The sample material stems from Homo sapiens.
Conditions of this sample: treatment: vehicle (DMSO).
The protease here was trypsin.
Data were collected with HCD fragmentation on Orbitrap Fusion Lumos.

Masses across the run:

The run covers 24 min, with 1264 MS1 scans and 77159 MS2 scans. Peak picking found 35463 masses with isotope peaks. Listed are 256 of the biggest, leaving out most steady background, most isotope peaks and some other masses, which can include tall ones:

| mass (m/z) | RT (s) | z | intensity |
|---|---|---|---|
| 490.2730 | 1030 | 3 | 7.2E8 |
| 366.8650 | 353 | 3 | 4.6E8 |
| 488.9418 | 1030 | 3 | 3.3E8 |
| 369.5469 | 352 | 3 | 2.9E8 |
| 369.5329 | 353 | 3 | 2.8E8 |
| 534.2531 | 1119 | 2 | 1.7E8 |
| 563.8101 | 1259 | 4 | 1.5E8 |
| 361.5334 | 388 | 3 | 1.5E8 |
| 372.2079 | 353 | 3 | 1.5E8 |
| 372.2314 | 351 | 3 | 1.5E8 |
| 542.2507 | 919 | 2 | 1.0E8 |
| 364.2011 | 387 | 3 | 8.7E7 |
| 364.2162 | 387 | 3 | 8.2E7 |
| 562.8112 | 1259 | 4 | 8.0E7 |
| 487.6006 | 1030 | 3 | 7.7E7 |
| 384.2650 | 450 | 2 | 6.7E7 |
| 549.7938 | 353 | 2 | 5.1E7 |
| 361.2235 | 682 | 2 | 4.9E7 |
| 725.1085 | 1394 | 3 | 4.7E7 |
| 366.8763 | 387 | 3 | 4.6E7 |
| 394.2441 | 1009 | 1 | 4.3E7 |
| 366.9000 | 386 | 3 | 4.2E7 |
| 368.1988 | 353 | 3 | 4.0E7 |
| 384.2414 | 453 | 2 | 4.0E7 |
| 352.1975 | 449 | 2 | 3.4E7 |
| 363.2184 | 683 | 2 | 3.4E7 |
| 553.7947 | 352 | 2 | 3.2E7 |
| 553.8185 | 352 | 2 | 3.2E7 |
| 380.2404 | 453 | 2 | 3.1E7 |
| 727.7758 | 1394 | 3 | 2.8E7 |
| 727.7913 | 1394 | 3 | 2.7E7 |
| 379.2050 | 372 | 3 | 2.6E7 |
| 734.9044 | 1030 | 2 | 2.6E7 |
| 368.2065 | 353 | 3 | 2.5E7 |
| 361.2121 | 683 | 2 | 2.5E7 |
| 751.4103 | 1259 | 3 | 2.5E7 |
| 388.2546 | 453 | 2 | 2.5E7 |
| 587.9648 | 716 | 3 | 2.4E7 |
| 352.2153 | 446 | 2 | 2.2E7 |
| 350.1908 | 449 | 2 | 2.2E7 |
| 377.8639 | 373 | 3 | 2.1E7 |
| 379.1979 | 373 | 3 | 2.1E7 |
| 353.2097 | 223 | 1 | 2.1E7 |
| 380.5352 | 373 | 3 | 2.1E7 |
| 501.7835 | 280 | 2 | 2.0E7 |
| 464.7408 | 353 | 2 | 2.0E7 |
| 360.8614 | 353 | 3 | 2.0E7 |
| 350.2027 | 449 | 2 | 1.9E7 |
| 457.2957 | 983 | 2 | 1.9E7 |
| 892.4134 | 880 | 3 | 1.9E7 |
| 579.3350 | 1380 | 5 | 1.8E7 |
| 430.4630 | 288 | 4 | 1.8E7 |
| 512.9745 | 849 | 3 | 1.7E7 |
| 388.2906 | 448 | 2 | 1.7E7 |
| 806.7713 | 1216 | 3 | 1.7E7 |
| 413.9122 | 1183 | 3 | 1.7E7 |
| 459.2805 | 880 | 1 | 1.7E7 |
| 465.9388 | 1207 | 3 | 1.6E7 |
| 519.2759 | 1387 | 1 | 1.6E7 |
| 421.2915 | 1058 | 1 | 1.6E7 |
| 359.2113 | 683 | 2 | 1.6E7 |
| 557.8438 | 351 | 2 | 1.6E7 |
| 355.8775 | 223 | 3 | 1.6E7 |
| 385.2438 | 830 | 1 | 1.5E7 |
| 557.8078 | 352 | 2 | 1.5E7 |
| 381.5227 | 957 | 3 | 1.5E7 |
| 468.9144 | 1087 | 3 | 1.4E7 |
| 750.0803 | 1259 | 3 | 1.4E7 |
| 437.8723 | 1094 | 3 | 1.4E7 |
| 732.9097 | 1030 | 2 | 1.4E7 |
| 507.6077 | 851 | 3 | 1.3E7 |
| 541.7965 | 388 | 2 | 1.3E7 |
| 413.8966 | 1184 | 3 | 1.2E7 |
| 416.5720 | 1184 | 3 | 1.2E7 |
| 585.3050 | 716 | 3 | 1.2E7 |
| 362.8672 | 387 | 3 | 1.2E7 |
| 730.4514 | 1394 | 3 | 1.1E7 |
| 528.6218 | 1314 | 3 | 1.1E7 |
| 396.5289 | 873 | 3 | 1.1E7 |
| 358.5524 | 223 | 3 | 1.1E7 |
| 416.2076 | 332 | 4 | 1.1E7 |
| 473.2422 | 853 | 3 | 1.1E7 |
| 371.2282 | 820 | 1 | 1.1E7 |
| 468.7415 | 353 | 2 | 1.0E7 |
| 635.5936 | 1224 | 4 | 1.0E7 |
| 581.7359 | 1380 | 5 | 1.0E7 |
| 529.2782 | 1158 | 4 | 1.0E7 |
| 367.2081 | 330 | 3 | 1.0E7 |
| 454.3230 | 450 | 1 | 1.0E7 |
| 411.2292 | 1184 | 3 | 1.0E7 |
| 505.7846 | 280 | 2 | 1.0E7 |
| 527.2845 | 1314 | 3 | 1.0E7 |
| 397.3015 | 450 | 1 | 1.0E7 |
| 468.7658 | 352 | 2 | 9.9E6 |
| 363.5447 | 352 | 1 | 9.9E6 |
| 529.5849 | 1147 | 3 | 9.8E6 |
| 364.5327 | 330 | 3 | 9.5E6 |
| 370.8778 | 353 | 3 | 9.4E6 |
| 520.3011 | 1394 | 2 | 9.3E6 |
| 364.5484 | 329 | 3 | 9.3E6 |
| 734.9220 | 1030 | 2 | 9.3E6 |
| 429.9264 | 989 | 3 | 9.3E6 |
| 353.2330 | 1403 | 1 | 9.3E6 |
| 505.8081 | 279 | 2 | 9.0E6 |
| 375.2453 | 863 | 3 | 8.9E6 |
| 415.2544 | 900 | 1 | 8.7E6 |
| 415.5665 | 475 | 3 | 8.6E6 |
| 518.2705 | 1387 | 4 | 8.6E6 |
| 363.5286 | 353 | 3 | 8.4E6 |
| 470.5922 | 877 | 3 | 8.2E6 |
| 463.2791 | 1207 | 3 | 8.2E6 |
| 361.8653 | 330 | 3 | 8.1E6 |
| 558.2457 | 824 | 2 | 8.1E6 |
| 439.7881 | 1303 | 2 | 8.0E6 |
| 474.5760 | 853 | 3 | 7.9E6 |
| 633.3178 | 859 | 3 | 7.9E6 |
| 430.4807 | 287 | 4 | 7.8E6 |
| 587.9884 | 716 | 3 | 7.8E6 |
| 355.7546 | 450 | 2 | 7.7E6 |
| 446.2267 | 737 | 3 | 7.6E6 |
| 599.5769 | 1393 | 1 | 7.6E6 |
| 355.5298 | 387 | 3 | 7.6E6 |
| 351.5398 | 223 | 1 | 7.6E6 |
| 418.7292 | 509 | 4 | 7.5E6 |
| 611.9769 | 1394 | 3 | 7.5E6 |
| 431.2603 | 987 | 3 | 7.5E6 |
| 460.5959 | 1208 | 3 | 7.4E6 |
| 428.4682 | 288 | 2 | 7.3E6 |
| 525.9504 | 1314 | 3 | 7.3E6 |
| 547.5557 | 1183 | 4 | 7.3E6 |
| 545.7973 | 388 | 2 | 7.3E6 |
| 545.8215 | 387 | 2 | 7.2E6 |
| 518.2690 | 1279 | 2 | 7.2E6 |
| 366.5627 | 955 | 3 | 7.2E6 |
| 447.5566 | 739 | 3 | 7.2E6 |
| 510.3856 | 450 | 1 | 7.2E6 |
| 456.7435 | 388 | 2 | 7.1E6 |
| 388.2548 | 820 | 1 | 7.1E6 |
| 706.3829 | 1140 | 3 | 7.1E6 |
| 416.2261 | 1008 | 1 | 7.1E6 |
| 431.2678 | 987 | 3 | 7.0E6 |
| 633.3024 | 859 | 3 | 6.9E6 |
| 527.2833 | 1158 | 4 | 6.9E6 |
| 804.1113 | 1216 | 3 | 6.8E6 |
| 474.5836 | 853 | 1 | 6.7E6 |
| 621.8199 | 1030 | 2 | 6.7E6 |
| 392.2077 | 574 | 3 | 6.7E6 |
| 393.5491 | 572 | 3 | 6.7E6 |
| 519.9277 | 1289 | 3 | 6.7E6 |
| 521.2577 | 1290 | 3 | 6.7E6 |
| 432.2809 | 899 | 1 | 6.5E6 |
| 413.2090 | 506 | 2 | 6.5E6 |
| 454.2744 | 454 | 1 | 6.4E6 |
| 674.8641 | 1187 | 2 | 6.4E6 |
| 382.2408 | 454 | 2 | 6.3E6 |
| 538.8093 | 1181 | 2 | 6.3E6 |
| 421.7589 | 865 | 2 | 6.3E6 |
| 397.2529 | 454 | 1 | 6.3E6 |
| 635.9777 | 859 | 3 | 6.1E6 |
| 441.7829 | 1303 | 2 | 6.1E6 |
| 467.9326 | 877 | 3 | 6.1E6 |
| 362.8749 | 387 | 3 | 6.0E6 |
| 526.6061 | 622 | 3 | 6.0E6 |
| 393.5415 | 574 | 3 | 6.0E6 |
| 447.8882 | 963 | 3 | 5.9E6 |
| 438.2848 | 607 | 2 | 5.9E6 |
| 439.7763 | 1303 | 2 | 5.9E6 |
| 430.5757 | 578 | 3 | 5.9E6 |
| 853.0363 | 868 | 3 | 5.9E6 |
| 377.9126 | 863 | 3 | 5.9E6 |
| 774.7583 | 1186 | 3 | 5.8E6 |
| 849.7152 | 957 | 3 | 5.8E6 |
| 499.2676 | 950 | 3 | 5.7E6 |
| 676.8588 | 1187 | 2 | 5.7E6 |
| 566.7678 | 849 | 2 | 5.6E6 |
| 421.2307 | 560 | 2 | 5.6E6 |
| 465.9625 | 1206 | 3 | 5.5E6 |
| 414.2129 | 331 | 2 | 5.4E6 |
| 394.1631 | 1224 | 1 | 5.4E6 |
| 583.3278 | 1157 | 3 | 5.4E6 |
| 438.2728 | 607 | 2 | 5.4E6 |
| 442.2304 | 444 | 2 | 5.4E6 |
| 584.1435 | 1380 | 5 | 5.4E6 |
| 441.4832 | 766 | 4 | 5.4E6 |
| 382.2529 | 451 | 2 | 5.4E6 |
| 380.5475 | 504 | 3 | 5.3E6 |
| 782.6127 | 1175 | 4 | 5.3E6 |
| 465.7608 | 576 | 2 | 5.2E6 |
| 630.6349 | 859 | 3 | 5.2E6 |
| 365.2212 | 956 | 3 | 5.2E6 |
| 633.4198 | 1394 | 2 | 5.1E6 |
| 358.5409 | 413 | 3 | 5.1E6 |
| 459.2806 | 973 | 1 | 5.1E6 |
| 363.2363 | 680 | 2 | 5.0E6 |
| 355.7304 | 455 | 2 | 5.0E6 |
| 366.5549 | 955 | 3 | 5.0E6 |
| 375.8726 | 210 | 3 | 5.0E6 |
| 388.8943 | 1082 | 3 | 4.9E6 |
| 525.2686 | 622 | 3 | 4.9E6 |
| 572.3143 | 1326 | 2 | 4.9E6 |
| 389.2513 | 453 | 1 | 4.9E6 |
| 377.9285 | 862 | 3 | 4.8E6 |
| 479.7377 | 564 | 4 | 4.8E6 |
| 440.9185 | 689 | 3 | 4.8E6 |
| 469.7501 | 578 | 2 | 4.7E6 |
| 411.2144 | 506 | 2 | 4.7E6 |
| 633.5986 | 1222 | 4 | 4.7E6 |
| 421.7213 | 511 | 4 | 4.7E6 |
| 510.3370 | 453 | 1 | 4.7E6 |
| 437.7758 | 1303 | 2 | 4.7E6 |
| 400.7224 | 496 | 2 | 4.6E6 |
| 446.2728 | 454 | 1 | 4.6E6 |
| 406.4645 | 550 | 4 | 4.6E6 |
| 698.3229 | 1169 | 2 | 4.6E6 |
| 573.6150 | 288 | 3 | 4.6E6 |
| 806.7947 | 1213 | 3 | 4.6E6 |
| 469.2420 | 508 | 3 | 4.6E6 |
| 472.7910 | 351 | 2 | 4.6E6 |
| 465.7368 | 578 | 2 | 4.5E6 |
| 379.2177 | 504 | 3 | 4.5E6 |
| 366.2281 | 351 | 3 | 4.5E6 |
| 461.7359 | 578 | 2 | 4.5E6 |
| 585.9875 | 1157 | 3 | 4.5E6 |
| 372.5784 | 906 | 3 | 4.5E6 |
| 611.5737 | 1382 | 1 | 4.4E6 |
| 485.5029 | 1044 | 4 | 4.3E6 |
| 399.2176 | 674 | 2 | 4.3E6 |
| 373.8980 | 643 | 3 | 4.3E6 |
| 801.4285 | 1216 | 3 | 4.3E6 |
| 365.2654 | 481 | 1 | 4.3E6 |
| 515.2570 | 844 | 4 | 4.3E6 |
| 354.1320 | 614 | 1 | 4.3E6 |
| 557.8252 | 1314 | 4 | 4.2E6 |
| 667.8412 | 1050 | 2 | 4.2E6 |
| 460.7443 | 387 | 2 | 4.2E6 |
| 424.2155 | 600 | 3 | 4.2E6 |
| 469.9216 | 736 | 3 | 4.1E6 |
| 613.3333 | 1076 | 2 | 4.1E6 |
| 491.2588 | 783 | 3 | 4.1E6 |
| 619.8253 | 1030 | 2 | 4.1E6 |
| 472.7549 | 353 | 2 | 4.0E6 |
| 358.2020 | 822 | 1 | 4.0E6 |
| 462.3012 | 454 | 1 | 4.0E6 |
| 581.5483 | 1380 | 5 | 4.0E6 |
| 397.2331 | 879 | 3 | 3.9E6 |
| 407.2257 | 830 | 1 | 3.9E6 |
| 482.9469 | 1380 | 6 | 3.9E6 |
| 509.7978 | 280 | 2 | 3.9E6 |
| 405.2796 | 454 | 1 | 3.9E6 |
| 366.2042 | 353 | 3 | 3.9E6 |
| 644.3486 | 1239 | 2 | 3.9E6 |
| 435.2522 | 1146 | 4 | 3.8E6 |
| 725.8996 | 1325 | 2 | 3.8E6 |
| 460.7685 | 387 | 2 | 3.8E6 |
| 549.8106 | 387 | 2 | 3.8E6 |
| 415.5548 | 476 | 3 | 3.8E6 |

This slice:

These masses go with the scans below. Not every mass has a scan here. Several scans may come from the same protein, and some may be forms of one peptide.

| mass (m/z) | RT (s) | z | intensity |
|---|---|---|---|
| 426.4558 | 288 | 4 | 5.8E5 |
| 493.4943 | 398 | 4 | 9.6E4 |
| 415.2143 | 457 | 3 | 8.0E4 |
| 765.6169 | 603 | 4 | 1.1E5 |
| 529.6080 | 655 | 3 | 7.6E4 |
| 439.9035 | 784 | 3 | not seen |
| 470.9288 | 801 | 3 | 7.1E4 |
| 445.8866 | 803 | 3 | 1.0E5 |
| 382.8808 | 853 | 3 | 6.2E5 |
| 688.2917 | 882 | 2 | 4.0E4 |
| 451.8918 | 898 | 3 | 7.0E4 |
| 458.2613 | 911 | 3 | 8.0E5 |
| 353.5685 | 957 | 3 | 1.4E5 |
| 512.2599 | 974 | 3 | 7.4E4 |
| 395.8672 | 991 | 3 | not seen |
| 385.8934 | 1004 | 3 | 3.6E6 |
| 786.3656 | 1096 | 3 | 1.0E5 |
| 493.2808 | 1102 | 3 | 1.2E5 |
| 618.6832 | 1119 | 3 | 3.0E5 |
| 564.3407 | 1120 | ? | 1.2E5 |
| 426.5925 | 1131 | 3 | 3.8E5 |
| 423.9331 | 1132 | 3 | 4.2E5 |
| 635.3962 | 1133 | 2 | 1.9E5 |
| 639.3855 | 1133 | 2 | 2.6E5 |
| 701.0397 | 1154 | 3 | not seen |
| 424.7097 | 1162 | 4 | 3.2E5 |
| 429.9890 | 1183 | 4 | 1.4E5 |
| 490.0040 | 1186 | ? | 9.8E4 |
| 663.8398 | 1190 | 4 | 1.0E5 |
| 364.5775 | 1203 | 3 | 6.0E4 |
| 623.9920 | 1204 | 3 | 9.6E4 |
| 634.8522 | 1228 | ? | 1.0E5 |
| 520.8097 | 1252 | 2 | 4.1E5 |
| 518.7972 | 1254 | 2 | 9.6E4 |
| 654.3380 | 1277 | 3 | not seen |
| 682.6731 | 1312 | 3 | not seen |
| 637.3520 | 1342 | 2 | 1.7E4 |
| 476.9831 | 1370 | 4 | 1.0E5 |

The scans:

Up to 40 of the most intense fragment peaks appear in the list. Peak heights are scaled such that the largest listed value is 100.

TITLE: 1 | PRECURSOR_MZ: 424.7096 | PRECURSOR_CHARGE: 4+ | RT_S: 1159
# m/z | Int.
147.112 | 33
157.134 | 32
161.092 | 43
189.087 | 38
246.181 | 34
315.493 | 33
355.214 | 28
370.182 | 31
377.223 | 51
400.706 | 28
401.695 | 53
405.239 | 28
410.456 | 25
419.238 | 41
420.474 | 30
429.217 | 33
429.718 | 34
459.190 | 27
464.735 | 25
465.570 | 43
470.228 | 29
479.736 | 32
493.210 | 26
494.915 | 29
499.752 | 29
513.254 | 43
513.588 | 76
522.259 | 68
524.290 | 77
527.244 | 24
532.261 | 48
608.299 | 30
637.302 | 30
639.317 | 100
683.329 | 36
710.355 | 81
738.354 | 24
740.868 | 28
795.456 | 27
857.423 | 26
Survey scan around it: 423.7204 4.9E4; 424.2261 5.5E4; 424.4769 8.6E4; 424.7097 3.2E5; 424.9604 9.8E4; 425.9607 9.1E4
Best hit: TSGHVDK[GG]FADFMVK - confident, 99%
Source protein: Glycine--tRNA ligase (GARS1, P41250)
Peak annotations: 147.112: y1, 161.092: a2, 189.087: b2, 246.181: y2, 377.223: y3, 429.217: y7²⁺, 429.718: y7²⁺+i, 493.210: DFMV internal, 524.290: y4, 532.261: y13³⁺, 639.317: y5, 710.355: y6, 857.423: y7

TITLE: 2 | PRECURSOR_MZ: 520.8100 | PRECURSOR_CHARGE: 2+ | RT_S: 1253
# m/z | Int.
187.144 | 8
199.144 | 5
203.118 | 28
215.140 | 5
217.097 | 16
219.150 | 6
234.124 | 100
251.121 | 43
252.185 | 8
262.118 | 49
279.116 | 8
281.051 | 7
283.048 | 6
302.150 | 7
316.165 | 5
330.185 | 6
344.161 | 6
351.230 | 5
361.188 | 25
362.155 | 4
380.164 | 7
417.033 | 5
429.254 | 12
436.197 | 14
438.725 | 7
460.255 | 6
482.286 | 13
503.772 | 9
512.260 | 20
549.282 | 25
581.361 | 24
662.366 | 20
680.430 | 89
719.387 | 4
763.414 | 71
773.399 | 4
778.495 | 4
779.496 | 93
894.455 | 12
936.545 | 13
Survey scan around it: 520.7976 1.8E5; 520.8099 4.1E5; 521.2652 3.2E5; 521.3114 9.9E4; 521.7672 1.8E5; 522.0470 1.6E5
Best hit: NFVVVMVTK[Label:2H(4)] - confident, 99%
Source protein: UV excision repair protein RAD23 homolog B (RAD23B, P54727) (or a close relative)
Peak annotations: 199.144: VV internal, 234.124: a2, 252.185: y2, 262.118: b2, 330.185: VVM internal, 344.161: b3-NH3, 361.188: b3, 429.254: VVVM internal, 460.255: b4, 581.361: y5, 680.430: y6, 779.496: y7

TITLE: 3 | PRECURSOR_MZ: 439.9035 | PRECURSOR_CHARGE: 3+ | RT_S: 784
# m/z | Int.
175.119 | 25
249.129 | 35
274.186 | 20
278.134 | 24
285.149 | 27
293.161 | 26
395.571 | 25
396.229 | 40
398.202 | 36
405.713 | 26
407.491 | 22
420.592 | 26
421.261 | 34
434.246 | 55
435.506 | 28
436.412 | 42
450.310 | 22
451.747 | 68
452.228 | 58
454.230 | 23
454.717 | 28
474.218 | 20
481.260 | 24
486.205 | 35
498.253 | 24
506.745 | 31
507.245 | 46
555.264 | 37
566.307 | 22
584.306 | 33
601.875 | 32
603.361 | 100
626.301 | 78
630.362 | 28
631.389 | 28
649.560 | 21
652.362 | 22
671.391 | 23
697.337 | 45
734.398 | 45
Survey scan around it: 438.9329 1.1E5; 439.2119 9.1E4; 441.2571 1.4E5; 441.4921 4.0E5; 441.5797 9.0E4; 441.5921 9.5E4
Best hit: QSSLPAMSK[GG]VR - leaning, 80%; or anything else - doubtful, 20%
Source protein: Protein wntless homolog (WLS, Q5T9L3), if the peptide is right
Peak annotations: 175.119: y1, 274.186: y2, 398.202: b4-H2O, 451.747: y7²⁺, 584.306: b6, 603.361: y4, 697.337: b7-H2O, 734.398: y5

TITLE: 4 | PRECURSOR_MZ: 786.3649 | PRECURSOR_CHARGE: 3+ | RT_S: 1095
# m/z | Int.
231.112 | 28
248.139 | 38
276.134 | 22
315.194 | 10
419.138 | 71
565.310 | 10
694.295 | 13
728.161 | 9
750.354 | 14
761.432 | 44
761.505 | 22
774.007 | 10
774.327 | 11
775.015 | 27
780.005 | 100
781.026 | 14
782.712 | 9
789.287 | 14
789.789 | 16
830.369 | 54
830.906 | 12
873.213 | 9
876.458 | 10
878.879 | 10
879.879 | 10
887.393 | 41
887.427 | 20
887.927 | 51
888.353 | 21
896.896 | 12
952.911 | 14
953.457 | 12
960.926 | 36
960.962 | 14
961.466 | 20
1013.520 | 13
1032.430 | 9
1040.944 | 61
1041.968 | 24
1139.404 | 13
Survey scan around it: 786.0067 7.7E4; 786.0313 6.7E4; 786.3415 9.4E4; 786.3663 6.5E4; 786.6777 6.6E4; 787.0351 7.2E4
Best hit: AKRPKPHC[Carbamidomethyl]FNC[Carbamidomethyl]GSEEHQM[Oxidation]K - doubtful, 35%; or anything else - leaning, 65%
Peak annotations: 952.911: y15²⁺

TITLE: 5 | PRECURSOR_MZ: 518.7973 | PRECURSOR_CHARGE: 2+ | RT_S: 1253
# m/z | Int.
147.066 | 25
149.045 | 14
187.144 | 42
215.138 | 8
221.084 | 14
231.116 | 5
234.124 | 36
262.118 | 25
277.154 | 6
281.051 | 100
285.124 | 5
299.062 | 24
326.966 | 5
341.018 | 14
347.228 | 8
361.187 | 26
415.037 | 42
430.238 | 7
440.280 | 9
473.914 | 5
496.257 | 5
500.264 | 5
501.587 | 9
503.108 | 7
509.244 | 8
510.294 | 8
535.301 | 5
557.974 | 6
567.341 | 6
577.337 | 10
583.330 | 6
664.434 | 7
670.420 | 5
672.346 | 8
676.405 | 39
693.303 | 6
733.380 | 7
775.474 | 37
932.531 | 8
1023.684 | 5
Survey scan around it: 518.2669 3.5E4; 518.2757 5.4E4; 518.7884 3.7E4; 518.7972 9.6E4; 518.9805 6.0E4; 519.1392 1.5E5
Compared with scan 2, this peptide measures about 4.03 Da lighter. The peaks in common include scan 2's b2 and b3. Moved by the same mass: that scan's y5 to 577.337, y6 to 676.405, y7 to 775.474.
Best hit: NFVVVMVTK - confident, 98%
Source protein: UV excision repair protein RAD23 homolog B (RAD23B, P54727) (or a close relative)
Peak annotations: 234.124: a2, 262.118: b2, 347.228: y3, 361.187: b3, 577.337: y5, 676.405: y6, 775.474: y7

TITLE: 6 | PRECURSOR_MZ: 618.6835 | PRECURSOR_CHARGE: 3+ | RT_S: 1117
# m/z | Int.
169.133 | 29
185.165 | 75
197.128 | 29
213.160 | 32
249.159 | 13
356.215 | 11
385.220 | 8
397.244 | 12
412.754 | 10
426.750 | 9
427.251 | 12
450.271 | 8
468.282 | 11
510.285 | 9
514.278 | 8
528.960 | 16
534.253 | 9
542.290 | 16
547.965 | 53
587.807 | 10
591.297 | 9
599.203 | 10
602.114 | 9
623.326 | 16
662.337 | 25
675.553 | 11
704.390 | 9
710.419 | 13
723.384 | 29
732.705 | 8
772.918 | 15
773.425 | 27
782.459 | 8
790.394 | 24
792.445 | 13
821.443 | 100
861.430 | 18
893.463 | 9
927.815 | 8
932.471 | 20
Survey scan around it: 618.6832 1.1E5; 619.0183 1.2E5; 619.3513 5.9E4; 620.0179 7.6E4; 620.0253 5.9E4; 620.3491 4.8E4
Best hit: LVPVLSAK[GG]AAQASDLEK - confident, 99%
Source protein: Transaldolase (TALDO1, P37837)
Peak annotations: 169.133: VP-CO internal, 185.165: a2, 197.128: VP internal, 213.160: b2, 385.220: AK[GG]A internal, 397.244: PVLS internal, 468.282: PVLSA internal, 547.965: y15³⁺, 587.807: y10²⁺, 591.297: y5, 623.326: y11²⁺, 662.337: y6, 710.419: PVLSAK[GG] internal, 723.384: y13²⁺, 772.918: y14²⁺, 773.425: y14²⁺+i, 790.394: y7, 821.443: y15²⁺, 861.430: y8, 932.471: y9

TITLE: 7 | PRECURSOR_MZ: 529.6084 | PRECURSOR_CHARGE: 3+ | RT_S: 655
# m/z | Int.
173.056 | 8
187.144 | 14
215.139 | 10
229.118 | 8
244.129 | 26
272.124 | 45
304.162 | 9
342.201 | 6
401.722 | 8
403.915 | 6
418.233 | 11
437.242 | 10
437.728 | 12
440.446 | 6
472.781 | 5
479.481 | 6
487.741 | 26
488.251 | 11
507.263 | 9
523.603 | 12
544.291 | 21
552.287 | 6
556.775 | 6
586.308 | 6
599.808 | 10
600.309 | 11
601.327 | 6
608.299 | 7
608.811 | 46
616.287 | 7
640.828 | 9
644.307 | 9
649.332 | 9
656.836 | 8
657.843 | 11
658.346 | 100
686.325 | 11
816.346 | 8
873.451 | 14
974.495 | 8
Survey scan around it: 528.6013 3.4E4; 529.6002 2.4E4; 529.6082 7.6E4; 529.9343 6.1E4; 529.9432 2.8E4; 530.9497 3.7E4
Best hit: unassigned

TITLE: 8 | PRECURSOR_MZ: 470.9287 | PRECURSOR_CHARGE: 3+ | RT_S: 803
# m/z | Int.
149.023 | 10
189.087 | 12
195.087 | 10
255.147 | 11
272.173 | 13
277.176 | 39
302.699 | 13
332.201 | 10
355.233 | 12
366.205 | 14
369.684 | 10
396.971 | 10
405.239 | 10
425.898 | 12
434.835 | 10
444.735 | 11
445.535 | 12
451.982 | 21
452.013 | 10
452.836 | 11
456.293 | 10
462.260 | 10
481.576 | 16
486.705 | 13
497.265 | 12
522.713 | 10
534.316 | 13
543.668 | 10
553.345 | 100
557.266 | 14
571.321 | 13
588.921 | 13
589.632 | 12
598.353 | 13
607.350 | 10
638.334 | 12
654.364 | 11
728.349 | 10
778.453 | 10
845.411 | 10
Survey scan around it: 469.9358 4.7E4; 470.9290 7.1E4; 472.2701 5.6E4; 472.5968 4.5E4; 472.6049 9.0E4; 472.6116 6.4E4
Best hit: DTAK[GG]SLQPLAPR - fairly confident, 90%
Source protein: Major vault protein (MVP, Q14764)
Peak annotations: 189.087: a2, 255.147: y2-NH3, 272.173: y2, 277.176: y5²⁺, 456.293: y4, 553.345: y5, 571.321: K[GG]SLQ internal

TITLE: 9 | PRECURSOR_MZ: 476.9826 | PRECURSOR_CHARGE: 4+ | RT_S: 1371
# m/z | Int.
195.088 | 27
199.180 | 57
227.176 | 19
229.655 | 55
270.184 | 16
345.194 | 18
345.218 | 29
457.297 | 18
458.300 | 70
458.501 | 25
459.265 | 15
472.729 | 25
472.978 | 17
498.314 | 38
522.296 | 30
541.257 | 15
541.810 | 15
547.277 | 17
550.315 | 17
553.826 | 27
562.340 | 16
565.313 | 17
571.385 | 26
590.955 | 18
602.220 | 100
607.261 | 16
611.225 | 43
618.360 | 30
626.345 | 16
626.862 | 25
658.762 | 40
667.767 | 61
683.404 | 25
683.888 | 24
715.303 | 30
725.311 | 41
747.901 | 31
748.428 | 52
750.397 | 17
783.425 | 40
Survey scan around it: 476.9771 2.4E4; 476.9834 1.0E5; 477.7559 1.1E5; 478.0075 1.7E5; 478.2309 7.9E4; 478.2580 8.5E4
Best hit: EHC[Carbamidomethyl]YSFHMELLLGHK[Label:2H(4)] - leaning, 65%; or anything else - doubtful, 35%
Source protein: C-type mannose receptor 2 (MRC2, Q9UBG0), if the peptide is right
Peak annotations: 229.655: y4²⁺, 270.184: y2-H2O, 345.218: y3, 458.300: y4, 472.729: prec-NH3⁴⁺, 472.978: prec-NH3⁴⁺+i, 571.385: y5, 602.220: b9-H2O²⁺, 611.225: b9²⁺, 658.762: b10-H2O²⁺, 667.767: b10²⁺, 715.303: b11-H2O²⁺

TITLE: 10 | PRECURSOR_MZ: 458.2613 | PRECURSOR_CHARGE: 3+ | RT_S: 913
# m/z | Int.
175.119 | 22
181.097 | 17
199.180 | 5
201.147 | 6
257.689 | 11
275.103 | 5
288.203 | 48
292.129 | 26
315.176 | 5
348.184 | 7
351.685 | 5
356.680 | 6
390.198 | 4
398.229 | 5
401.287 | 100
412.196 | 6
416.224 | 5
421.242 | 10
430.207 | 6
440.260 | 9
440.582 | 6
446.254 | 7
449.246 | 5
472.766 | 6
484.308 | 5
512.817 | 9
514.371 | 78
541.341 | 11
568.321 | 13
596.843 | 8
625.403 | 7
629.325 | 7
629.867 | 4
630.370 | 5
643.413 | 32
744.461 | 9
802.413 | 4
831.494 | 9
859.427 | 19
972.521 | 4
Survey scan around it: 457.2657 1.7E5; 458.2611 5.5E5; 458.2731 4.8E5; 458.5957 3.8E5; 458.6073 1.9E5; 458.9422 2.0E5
Best hit: unassigned

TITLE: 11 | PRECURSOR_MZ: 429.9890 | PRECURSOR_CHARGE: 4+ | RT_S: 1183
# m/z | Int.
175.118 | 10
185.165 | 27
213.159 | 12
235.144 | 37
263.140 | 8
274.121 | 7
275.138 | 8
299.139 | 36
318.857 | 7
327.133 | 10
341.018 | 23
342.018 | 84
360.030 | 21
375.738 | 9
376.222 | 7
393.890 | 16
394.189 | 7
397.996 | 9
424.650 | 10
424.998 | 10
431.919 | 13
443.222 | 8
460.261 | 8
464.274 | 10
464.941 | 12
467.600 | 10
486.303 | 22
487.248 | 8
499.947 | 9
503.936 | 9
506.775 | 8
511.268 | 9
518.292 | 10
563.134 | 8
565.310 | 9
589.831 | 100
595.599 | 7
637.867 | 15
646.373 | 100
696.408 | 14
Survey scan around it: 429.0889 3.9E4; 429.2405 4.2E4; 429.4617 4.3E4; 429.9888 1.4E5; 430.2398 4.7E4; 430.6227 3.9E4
Best hit: YYVLYIRPSHIHR - fairly confident, 90%
Source protein: Arpin (ARPIN, Q7Z6K5)
Peak annotations: 175.118: y1, 299.139: a2, 327.133: b2, 376.222: YVL internal, 464.274: y11³⁺, 589.831: y9²⁺, 646.373: y10²⁺

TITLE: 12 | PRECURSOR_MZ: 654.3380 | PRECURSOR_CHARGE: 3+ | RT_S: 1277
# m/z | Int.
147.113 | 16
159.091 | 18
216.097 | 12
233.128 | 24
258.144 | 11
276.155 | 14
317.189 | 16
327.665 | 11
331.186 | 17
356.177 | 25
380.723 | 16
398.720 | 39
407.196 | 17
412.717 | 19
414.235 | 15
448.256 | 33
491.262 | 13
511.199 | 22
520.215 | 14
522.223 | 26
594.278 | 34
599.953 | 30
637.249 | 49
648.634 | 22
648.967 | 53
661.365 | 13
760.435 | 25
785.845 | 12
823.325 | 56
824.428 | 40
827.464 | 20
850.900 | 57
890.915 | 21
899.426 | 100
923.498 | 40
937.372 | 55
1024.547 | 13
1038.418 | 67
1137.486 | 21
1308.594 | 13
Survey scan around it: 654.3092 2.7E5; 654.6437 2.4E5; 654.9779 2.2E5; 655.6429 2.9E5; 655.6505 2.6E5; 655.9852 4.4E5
Best hit: none found

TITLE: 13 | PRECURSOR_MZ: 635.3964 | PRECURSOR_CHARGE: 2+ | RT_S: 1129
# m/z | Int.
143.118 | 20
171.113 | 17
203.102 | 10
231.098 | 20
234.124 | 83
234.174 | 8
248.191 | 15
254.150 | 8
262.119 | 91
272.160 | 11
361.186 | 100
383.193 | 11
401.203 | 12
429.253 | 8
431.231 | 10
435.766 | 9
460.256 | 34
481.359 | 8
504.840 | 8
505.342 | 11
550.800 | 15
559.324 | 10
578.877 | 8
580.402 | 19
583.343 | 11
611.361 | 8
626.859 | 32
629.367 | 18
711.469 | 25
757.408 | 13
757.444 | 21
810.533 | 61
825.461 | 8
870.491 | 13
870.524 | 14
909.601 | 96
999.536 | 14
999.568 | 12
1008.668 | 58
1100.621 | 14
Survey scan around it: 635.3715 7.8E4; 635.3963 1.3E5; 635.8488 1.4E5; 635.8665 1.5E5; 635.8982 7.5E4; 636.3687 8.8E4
Compared with scan 2, this peptide measures about 229.17 Da heavier. Recurring here: scan 2's b2, b3 and b4. Shifted by that mass: scan 2's y2 to 481.359 (y4 here), y5 to 810.533 (y7 here), y6 to 909.601 (y8 here), y7 to 1008.668 (y9 here).
Best hit: NFVVVMVTK[Label:2H(4)]PK[Label:2H(4)] - confident, 99%
Source protein: UV excision repair protein RAD23 homolog B (RAD23B, P54727)
Peak annotations: 234.124: a2, 234.174: TK[Label:2H(4)] internal, 248.191: y2, 262.119: b2, 361.186: b3, 429.253: VVVM internal, 431.231: VMVT internal, 460.256: b4, 481.359: y4, 504.840: y9²⁺, 559.324: b5, 711.469: y6, 810.533: y7, 909.601: y8, 1008.668: y9

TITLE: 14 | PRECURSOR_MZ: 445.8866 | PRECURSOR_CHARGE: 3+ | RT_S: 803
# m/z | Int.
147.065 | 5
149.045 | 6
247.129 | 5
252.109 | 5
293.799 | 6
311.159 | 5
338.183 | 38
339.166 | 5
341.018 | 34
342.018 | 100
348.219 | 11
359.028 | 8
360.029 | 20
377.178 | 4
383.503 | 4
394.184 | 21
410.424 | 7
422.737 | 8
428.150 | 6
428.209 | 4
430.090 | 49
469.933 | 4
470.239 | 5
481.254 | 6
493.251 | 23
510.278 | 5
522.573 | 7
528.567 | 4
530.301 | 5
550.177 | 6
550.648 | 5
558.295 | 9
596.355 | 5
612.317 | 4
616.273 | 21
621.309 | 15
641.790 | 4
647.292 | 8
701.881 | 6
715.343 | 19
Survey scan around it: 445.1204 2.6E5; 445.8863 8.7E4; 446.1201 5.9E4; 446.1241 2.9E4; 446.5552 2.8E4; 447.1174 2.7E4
Best hit: HNAAVQVYDYR - confident, 99%
Source protein: Major vault protein (MVP, Q14764)
Peak annotations: 247.129: b5²⁺, 252.109: b2, 311.159: b6²⁺, 338.183: y2, 394.184: b4, 493.251: b5, 616.273: y4, 621.309: b6, 715.343: y5

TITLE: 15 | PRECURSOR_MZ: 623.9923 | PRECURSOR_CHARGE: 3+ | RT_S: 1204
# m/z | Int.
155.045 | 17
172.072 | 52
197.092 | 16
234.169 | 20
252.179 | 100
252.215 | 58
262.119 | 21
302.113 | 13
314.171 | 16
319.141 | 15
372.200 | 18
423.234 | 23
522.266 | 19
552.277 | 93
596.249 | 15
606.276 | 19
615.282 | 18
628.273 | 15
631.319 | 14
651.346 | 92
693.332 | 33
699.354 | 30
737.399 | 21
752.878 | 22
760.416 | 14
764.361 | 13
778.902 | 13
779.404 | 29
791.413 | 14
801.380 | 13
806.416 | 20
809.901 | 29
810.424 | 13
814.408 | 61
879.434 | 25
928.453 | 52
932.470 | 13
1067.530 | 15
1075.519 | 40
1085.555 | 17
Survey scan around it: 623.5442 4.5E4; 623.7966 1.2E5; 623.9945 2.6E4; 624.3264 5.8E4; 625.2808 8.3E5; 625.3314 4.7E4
Best hit: no peptide assigned

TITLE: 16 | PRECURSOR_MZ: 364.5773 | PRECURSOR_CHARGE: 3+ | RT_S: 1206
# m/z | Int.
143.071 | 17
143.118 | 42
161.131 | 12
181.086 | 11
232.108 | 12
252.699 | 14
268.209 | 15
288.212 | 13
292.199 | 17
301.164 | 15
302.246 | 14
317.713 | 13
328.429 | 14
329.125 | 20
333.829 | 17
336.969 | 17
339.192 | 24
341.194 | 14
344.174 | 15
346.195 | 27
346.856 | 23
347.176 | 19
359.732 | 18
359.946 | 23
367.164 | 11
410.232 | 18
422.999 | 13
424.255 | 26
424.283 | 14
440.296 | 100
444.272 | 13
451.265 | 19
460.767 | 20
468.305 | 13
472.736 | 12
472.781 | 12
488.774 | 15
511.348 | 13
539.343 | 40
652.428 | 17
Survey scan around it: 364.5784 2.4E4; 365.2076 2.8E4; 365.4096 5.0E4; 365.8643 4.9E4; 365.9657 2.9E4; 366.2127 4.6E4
Best hit: K[Label:13C(6)15N(2)]IAFAITAIK[Label:13C(6)15N(2)] - doubtful, 25%; or anything else - leaning, 75%
Source protein: Small ribosomal subunit protein uS13 (RPS18, P62269), if the peptide is right
Peak annotations: 268.209: y2, 317.713: b6-H2O²⁺, 440.296: y4, 468.305: b4, 511.348: a5, 539.343: b5, 652.428: b6

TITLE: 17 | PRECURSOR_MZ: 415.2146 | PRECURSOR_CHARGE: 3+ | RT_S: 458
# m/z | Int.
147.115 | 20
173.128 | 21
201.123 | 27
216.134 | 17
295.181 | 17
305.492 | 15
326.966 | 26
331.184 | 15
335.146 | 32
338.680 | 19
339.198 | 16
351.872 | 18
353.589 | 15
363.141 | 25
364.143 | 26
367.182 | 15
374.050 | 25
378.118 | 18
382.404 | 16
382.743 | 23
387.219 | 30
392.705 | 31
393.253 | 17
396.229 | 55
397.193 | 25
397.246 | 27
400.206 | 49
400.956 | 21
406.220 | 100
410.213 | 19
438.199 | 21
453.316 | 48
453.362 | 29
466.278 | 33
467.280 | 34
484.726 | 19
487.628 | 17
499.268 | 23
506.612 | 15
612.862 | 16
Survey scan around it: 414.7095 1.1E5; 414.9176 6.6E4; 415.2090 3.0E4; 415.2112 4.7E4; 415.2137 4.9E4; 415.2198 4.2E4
Best hit: unassigned

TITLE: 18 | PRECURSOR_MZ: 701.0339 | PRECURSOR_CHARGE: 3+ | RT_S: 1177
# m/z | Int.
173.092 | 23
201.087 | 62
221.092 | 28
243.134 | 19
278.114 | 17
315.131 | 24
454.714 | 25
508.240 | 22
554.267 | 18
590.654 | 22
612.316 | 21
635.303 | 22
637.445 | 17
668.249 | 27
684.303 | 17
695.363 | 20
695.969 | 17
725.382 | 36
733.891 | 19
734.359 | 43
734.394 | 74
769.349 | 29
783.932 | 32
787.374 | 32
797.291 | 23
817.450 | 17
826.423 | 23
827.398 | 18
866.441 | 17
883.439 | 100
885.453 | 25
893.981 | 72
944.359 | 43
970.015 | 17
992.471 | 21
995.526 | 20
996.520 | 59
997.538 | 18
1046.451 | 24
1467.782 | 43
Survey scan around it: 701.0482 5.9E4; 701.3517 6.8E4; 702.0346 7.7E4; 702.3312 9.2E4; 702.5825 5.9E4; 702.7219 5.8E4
Best hit: no peptide assigned

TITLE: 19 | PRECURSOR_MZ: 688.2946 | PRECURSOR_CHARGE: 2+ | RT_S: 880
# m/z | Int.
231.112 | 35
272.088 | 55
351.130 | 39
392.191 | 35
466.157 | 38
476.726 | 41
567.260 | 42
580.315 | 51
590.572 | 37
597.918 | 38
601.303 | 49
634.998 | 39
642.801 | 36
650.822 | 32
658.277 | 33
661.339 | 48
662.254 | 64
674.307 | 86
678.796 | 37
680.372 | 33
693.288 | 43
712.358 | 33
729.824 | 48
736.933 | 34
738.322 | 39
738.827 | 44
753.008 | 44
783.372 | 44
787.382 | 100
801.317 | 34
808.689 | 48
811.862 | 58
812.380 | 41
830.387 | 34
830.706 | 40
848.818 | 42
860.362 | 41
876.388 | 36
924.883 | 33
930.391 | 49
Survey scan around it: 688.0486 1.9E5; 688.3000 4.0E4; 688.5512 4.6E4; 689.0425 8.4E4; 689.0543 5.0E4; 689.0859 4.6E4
Best hit: DDDNELM[Oxidation]TSGPR[Label:13C(6)15N(4)] - doubtful, 30%; or anything else - leaning, 70%
Source protein: Inositol 1,4,5-trisphosphate-gated calcium channel ITPR2 (ITPR2, Q14571), if the peptide is right
Peak annotations: 674.307: y6

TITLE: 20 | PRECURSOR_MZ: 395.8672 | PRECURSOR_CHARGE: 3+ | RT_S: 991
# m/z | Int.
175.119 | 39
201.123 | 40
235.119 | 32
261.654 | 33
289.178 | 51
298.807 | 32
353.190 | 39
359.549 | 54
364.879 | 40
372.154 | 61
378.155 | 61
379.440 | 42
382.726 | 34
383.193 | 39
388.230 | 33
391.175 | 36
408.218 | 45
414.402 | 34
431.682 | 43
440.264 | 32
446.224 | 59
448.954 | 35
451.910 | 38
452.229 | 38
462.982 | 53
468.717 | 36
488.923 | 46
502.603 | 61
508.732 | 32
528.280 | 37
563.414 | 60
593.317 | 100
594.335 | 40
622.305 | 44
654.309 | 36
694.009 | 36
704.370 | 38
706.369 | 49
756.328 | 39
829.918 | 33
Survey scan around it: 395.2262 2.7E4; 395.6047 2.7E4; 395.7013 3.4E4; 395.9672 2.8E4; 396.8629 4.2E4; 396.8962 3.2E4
Best hit: no reliable match

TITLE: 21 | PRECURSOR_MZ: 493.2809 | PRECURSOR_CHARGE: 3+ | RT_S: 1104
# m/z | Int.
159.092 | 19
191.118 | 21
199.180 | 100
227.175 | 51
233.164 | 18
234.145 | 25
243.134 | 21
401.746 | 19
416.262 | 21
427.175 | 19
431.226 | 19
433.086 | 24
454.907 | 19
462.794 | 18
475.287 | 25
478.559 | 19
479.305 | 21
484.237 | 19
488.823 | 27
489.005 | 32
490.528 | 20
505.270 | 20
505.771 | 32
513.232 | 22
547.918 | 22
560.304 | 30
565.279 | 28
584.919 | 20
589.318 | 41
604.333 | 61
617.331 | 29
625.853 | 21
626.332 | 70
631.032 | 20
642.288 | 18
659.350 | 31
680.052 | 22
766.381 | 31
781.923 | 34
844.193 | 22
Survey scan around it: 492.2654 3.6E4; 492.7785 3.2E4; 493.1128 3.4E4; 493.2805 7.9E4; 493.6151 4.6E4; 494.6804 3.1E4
Best hit: LIELYK[GG]EAGISK - fairly confident, 90%
Source protein: Transaldolase (TALDO1, P37837)
Peak annotations: 199.180: a2, 227.175: b2, 234.145: y2, 475.287: y5, 505.270: y8²⁺, 604.333: y6, 617.331: y10-H2O²⁺, 626.332: y10²⁺

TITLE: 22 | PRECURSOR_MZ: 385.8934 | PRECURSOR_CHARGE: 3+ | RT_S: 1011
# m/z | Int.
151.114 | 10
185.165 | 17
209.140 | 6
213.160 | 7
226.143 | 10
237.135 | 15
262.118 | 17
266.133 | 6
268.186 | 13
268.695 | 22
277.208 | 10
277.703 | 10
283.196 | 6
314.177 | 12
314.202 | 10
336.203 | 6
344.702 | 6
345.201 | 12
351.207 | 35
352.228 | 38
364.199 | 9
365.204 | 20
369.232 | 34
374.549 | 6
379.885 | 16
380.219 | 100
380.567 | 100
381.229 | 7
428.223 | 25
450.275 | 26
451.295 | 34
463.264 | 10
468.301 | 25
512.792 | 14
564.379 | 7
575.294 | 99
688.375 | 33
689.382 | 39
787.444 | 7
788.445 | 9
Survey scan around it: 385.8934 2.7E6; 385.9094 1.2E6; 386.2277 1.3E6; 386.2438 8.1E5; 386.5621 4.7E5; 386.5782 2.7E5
Best hit: none found

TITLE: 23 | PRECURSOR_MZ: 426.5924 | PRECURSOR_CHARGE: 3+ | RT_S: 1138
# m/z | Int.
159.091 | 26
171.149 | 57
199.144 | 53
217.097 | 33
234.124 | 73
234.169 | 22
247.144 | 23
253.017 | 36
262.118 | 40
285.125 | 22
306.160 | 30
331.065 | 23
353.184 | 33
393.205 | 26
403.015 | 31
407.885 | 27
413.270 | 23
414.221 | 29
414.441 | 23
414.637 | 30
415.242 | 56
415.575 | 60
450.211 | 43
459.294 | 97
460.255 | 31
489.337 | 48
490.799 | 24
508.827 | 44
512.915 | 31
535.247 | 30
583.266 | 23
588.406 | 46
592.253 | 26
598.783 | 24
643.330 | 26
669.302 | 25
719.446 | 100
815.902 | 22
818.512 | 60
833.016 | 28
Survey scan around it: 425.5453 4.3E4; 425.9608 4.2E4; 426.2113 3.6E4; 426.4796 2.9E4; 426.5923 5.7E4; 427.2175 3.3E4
Compared with scan 13, this peptide measures about 7.98 Da heavier. Shared peaks include scan 13's b2 and b4. Moved by the same mass, divided by the ion's charge: scan 13's y4 to 489.337, y6 to 719.446, y7 to 818.512, y9²⁺ to 508.827.
Best hit: NFVVVMVTK[Label:13C(6)15N(2)]PK[Label:13C(6)15N(2)] - confident, 99%
Source protein: UV excision repair protein RAD23 homolog B (RAD23B, P54727)
Peak annotations: 234.124: a2, 234.169: y2-H2O, 262.118: b2, 459.294: y8²⁺, 460.255: b4, 489.337: y4, 508.827: y9²⁺, 588.406: y5, 719.446: y6, 818.512: y7

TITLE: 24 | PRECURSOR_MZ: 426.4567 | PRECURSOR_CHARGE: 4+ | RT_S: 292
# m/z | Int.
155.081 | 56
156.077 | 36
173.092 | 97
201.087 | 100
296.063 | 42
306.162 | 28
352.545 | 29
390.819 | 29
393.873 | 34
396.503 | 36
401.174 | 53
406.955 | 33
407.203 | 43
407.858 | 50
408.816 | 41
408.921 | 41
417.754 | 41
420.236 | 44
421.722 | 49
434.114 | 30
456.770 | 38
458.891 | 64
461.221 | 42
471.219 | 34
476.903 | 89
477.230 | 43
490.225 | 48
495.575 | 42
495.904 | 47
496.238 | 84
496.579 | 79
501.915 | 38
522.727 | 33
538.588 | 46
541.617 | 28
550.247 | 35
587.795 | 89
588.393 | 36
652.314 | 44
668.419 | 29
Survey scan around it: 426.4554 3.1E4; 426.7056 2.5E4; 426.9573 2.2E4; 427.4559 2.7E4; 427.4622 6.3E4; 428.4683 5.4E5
Best hit: AEQAEADKK[GG]QAEDR - leaning, 65%; or AEQAEADK[GG]KQAEDR - doubtful, 25%
Too few site-determining ions to place the modification firmly.
Source protein: Tropomyosin beta chain (TPM2, P07951)
Peak annotations (first sequence): 173.092: a2, 201.087: b2, 401.174: y3-H2O, 458.891: y11³⁺, 490.225: y4, 587.795: y9²⁺, 652.314: y10²⁺

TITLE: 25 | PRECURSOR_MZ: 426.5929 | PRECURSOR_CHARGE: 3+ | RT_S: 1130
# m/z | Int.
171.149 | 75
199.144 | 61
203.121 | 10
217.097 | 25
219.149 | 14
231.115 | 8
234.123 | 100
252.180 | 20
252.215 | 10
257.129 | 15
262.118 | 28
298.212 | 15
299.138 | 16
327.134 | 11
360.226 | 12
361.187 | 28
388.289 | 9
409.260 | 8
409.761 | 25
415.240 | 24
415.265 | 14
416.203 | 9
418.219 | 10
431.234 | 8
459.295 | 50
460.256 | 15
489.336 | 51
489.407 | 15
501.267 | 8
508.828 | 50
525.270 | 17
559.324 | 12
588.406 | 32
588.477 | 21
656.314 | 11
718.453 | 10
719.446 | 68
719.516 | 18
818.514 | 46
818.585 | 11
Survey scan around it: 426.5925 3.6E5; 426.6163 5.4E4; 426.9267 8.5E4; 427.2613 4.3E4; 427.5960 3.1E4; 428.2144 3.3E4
Same precursor as scan 23 and at about the same time. Recurring here: scan 23's b2, b4, y4, y5, y6, y7, y8²⁺ and y9²⁺.
Best hit: NFVVVMVTK[Label:13C(6)15N(2)]PK[Label:13C(6)15N(2)] - confident, 99%
Source protein: UV excision repair protein RAD23 homolog B (RAD23B, P54727)
Peak annotations: 171.149: VV-CO internal, 199.144: VV internal, 203.121: VM-CO internal, 231.115: VM internal, 234.123: a2, 252.180: y2, 262.118: b2, 298.212: VVV internal, 360.226: y6²⁺, 361.187: b3, 388.289: y3, 409.761: y7²⁺, 431.234: VMVT internal, 459.295: y8²⁺, 460.256: b4, 489.336: y4, 508.828: y9²⁺, 559.324: b5, 588.406: y5, 719.446: y6, 818.514: y7

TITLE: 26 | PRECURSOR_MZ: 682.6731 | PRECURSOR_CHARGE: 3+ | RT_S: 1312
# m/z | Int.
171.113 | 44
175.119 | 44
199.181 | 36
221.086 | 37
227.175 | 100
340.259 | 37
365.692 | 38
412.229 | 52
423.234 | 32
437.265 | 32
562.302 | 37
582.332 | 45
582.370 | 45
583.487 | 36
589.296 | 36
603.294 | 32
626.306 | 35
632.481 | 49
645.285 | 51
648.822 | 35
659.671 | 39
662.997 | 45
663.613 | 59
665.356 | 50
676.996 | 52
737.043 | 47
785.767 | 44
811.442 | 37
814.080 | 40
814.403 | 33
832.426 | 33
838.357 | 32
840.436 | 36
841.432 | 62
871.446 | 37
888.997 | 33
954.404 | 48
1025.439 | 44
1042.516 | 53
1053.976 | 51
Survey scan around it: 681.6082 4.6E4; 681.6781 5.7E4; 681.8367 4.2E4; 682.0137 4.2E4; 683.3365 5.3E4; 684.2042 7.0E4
Best hit: AYC[Carbamidomethyl]HILLGNYC[Carbamidomethyl]VAVADAK[Label:13C(6)15N(2)] - fairly confident, 85%; or anything else - doubtful, 15%
Source protein: Protein SGT1 homolog (SUGT1, Q9Y2Z0)
Peak annotations: 340.259: ILL internal, 412.229: y4, 582.332: y6, 603.294: b10²⁺, 645.285: b5, 676.996: prec-NH3³⁺, 841.432: y8, 871.446: b7, 1042.516: b9

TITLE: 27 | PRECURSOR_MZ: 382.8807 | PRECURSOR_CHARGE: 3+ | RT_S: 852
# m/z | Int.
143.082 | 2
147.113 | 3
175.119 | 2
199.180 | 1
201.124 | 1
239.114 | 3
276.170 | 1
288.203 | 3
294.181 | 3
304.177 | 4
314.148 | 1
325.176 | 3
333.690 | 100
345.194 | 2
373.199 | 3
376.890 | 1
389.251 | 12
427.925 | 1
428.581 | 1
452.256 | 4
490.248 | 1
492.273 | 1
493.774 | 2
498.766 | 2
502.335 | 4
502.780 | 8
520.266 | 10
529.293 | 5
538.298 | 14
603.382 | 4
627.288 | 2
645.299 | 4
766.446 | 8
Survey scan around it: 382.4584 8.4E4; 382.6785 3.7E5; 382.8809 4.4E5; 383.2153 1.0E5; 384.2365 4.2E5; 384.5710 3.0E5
Best hit: AATHYTITIR - confident, 99%
Source protein: Tenascin (TNC, P24821)
Peak annotations: 143.082: b2, 175.119: y1, 288.203: y2, 314.148: b6-H2O²⁺, 389.251: y3, 452.256: y7²⁺, 493.774: y8-H2O²⁺, 502.335: y4, 502.780: y8²⁺, 529.293: y9-H2O²⁺, 538.298: y9²⁺, 603.382: y5, 627.288: b6-H2O, 645.299: b6, 766.446: y6

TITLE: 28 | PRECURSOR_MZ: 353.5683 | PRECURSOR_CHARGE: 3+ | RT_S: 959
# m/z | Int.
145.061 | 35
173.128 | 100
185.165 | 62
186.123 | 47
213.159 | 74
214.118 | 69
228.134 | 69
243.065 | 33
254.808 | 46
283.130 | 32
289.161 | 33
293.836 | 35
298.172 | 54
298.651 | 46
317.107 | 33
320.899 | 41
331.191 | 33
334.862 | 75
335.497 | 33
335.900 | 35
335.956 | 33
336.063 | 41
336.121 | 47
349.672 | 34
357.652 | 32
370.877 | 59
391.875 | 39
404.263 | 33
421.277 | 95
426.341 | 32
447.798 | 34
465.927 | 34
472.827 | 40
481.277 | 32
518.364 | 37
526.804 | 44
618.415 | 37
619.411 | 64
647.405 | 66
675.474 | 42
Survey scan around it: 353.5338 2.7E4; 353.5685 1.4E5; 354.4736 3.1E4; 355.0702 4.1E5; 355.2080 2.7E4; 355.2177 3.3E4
Best hit: no reliable match

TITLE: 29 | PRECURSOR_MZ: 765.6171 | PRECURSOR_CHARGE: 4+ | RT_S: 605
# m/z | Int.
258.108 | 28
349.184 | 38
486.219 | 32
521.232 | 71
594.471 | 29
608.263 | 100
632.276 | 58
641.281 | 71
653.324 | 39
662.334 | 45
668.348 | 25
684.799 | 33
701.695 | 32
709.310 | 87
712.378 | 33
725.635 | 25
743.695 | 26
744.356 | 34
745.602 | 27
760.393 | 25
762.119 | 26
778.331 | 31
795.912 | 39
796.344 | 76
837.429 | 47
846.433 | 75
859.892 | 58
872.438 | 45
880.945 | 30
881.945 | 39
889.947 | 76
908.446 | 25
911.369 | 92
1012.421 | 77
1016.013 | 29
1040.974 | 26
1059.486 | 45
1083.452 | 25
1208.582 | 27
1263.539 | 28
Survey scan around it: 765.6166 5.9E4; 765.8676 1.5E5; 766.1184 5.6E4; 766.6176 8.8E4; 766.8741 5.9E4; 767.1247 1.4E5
Best hit: QEKPAEK[GG]PAETPVATSPTATDSTSGDSSR - tentative, 60%; or QEK[GG]PAEKPAETPVATSPTATDSTSGDSSR - tentative, 40%
Too few site-determining ions to place the modification firmly.
Source protein: UV excision repair protein RAD23 homolog B (RAD23B, P54727)
Peak annotations (first sequence): 258.108: b2, 349.184: y3, 486.219: PTATD internal, 521.232: y5, 608.263: y6, 632.276: y13-H2O²⁺, 641.281: y13²⁺, 653.324: b11-H2O²⁺, 662.334: b11²⁺, 684.799: y14²⁺, 709.310: y7, 760.393: b13²⁺, 778.331: y8-H2O, 795.912: b14²⁺, 796.344: y8, 837.429: b15-H2O²⁺, 846.433: b15²⁺, 859.892: y18-H2O²⁺, 880.945: b16-H2O²⁺, 889.947: b16²⁺, 908.446: b7-NH3, 911.369: y9, 1012.421: y10, 1016.013: b19-NH3²⁺, 1059.486: y22-NH3²⁺, 1083.452: y11, 1263.539: y13-H2O

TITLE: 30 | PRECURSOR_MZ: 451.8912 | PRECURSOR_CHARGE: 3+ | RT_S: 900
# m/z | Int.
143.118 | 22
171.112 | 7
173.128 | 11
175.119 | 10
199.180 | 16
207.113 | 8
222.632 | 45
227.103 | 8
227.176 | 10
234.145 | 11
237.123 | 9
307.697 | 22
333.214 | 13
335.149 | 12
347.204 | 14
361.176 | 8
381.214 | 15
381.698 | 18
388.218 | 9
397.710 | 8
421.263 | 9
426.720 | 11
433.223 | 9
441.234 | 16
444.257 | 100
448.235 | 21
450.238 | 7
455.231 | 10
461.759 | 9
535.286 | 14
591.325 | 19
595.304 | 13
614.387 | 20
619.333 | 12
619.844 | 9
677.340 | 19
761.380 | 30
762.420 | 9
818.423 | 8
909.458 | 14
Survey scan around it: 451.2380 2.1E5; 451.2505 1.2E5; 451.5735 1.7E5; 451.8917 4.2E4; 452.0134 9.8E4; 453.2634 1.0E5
Best hit: K[GG]ETGAASFLC[Carbamidomethyl]R - fairly confident, 90%
Source protein: Tripeptidyl-peptidase 2 (TPP2, P29144)
Peak annotations: 175.119: y1, 237.123: b3²⁺, 335.149: y2, 448.235: y3, 455.231: b3-H2O, 595.304: y4

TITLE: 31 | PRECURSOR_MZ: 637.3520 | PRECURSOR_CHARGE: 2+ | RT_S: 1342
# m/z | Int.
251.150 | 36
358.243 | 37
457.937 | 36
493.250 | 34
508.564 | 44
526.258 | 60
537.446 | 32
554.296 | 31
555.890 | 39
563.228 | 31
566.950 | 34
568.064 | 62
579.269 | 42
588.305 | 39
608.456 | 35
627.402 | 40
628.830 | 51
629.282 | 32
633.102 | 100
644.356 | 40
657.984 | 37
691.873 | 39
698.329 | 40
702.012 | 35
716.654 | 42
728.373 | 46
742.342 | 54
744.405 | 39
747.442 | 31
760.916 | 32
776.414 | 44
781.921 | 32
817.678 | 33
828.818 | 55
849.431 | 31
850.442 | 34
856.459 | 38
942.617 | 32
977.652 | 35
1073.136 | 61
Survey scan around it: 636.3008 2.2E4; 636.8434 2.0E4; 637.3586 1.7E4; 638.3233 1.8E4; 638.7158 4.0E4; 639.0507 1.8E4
Best hit: unknown

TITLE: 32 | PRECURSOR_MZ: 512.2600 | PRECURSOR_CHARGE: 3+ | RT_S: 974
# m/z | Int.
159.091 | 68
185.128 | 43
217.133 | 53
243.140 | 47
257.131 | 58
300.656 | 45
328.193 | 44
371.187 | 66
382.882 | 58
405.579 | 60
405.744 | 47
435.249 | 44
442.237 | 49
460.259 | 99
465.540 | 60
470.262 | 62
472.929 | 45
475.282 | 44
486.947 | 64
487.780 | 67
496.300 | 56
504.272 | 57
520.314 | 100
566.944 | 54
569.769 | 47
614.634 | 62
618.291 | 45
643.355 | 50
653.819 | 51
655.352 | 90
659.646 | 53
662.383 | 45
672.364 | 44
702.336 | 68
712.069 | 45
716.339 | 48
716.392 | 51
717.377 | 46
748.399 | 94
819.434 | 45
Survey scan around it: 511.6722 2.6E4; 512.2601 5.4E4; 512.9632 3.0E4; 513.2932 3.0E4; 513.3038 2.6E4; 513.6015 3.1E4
Best hit: AK[GG]WDTANNPLYK - fairly confident, 90%
Source protein: Integrin beta-3 (ITGB3, P05106)
Peak annotations: 159.091: imm(W), 520.314: y4, 716.339: b5, 748.399: y6, 819.434: y7

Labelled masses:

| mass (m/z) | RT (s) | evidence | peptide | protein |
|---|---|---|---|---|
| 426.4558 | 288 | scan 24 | AEQAEADKK[GG]QAEDR (site uncertain) | TPM2 |
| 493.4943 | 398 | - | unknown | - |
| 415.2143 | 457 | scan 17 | unknown | - |
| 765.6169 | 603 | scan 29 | QEKPAEK[GG]PAETPVATSPTATDSTSGDSSR (site uncertain) | RAD23B |
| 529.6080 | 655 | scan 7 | unknown | - |
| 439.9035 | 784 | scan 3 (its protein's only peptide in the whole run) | QSSLPAMSK[GG]VR (uncertain) | WLS, if the peptide is right (rests on one peptide) |
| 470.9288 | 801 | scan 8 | DTAK[GG]SLQPLAPR | MVP |
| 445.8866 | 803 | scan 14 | HNAAVQVYDYR | MVP |
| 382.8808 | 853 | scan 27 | AATHYTITIR | TNC |
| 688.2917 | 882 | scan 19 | DDDNELM[Oxidation]TSGPR[Label:13C(6)15N(4)] (only a guess) | ITPR2, if the peptide is right |
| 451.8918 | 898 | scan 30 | K[GG]ETGAASFLC[Carbamidomethyl]R | TPP2 |
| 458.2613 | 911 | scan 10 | unknown | - |
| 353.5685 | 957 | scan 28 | unknown | - |
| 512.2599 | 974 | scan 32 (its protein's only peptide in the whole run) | AK[GG]WDTANNPLYK | ITGB3 (rests on one peptide) |
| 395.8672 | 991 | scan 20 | unknown | - |
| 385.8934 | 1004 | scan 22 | unknown | - |
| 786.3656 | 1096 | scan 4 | AKRPKPHC[Carbamidomethyl]FNC[Carbamidomethyl]GSEEHQM[Oxidation]K (only a guess) | - |
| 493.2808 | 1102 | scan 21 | LIELYK[GG]EAGISK | TALDO1 |
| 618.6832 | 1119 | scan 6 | LVPVLSAK[GG]AAQASDLEK | TALDO1 |
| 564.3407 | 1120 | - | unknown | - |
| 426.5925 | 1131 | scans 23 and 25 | NFVVVMVTK[Label:13C(6)15N(2)]PK[Label:13C(6)15N(2)] | RAD23B |
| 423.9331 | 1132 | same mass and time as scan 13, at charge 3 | NFVVVMVTK[Label:2H(4)]PK[Label:2H(4)] | RAD23B |
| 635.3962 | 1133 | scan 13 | NFVVVMVTK[Label:2H(4)]PK[Label:2H(4)] | RAD23B |
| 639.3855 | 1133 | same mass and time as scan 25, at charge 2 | NFVVVMVTK[Label:13C(6)15N(2)]PK[Label:13C(6)15N(2)] | RAD23B |
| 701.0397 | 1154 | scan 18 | unknown | - |
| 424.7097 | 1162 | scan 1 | TSGHVDK[GG]FADFMVK | GARS1 |
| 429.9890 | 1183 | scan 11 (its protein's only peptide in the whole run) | YYVLYIRPSHIHR | ARPIN (rests on one peptide) |
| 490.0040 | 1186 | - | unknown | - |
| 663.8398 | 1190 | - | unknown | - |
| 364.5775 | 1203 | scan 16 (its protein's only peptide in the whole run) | K[Label:13C(6)15N(2)]IAFAITAIK[Label:13C(6)15N(2)] (only a guess) | RPS18, if the peptide is right (rests on one peptide) |
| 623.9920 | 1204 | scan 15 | unknown | - |
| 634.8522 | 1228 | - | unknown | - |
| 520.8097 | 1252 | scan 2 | NFVVVMVTK[Label:2H(4)] | RAD23B (or a close relative) |
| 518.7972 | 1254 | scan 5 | NFVVVMVTK | RAD23B (or a close relative) |
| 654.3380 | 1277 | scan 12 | unknown | - |
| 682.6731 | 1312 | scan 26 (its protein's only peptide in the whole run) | AYC[Carbamidomethyl]HILLGNYC[Carbamidomethyl]VAVADAK[Label:13C(6)15N(2)] | SUGT1 (rests on one peptide) |
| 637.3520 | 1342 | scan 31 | unknown | - |
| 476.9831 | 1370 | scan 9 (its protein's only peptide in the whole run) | EHC[Carbamidomethyl]YSFHMELLLGHK[Label:2H(4)] (uncertain) | MRC2, if the peptide is right (rests on one peptide) |

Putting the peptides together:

- Scans 2, 5, 13, 23, 25 and 29: 3 peptides of UV excision repair protein RAD23 homolog B (RAD23B, P54727). These scans cover residues 68-78 and 145-173 of its 409 residues. 1 of the peptides could also come from a close relative.
- Scans 6 and 21: 2 peptides of Transaldolase (TALDO1, P37837). These scans cover residues 125-136 and 270-286 of its 337 residues.
- Scans 8 and 14: 2 peptides of Major vault protein (MVP, Q14764). These scans cover residues 441-452 and 464-474 of its 893 residues.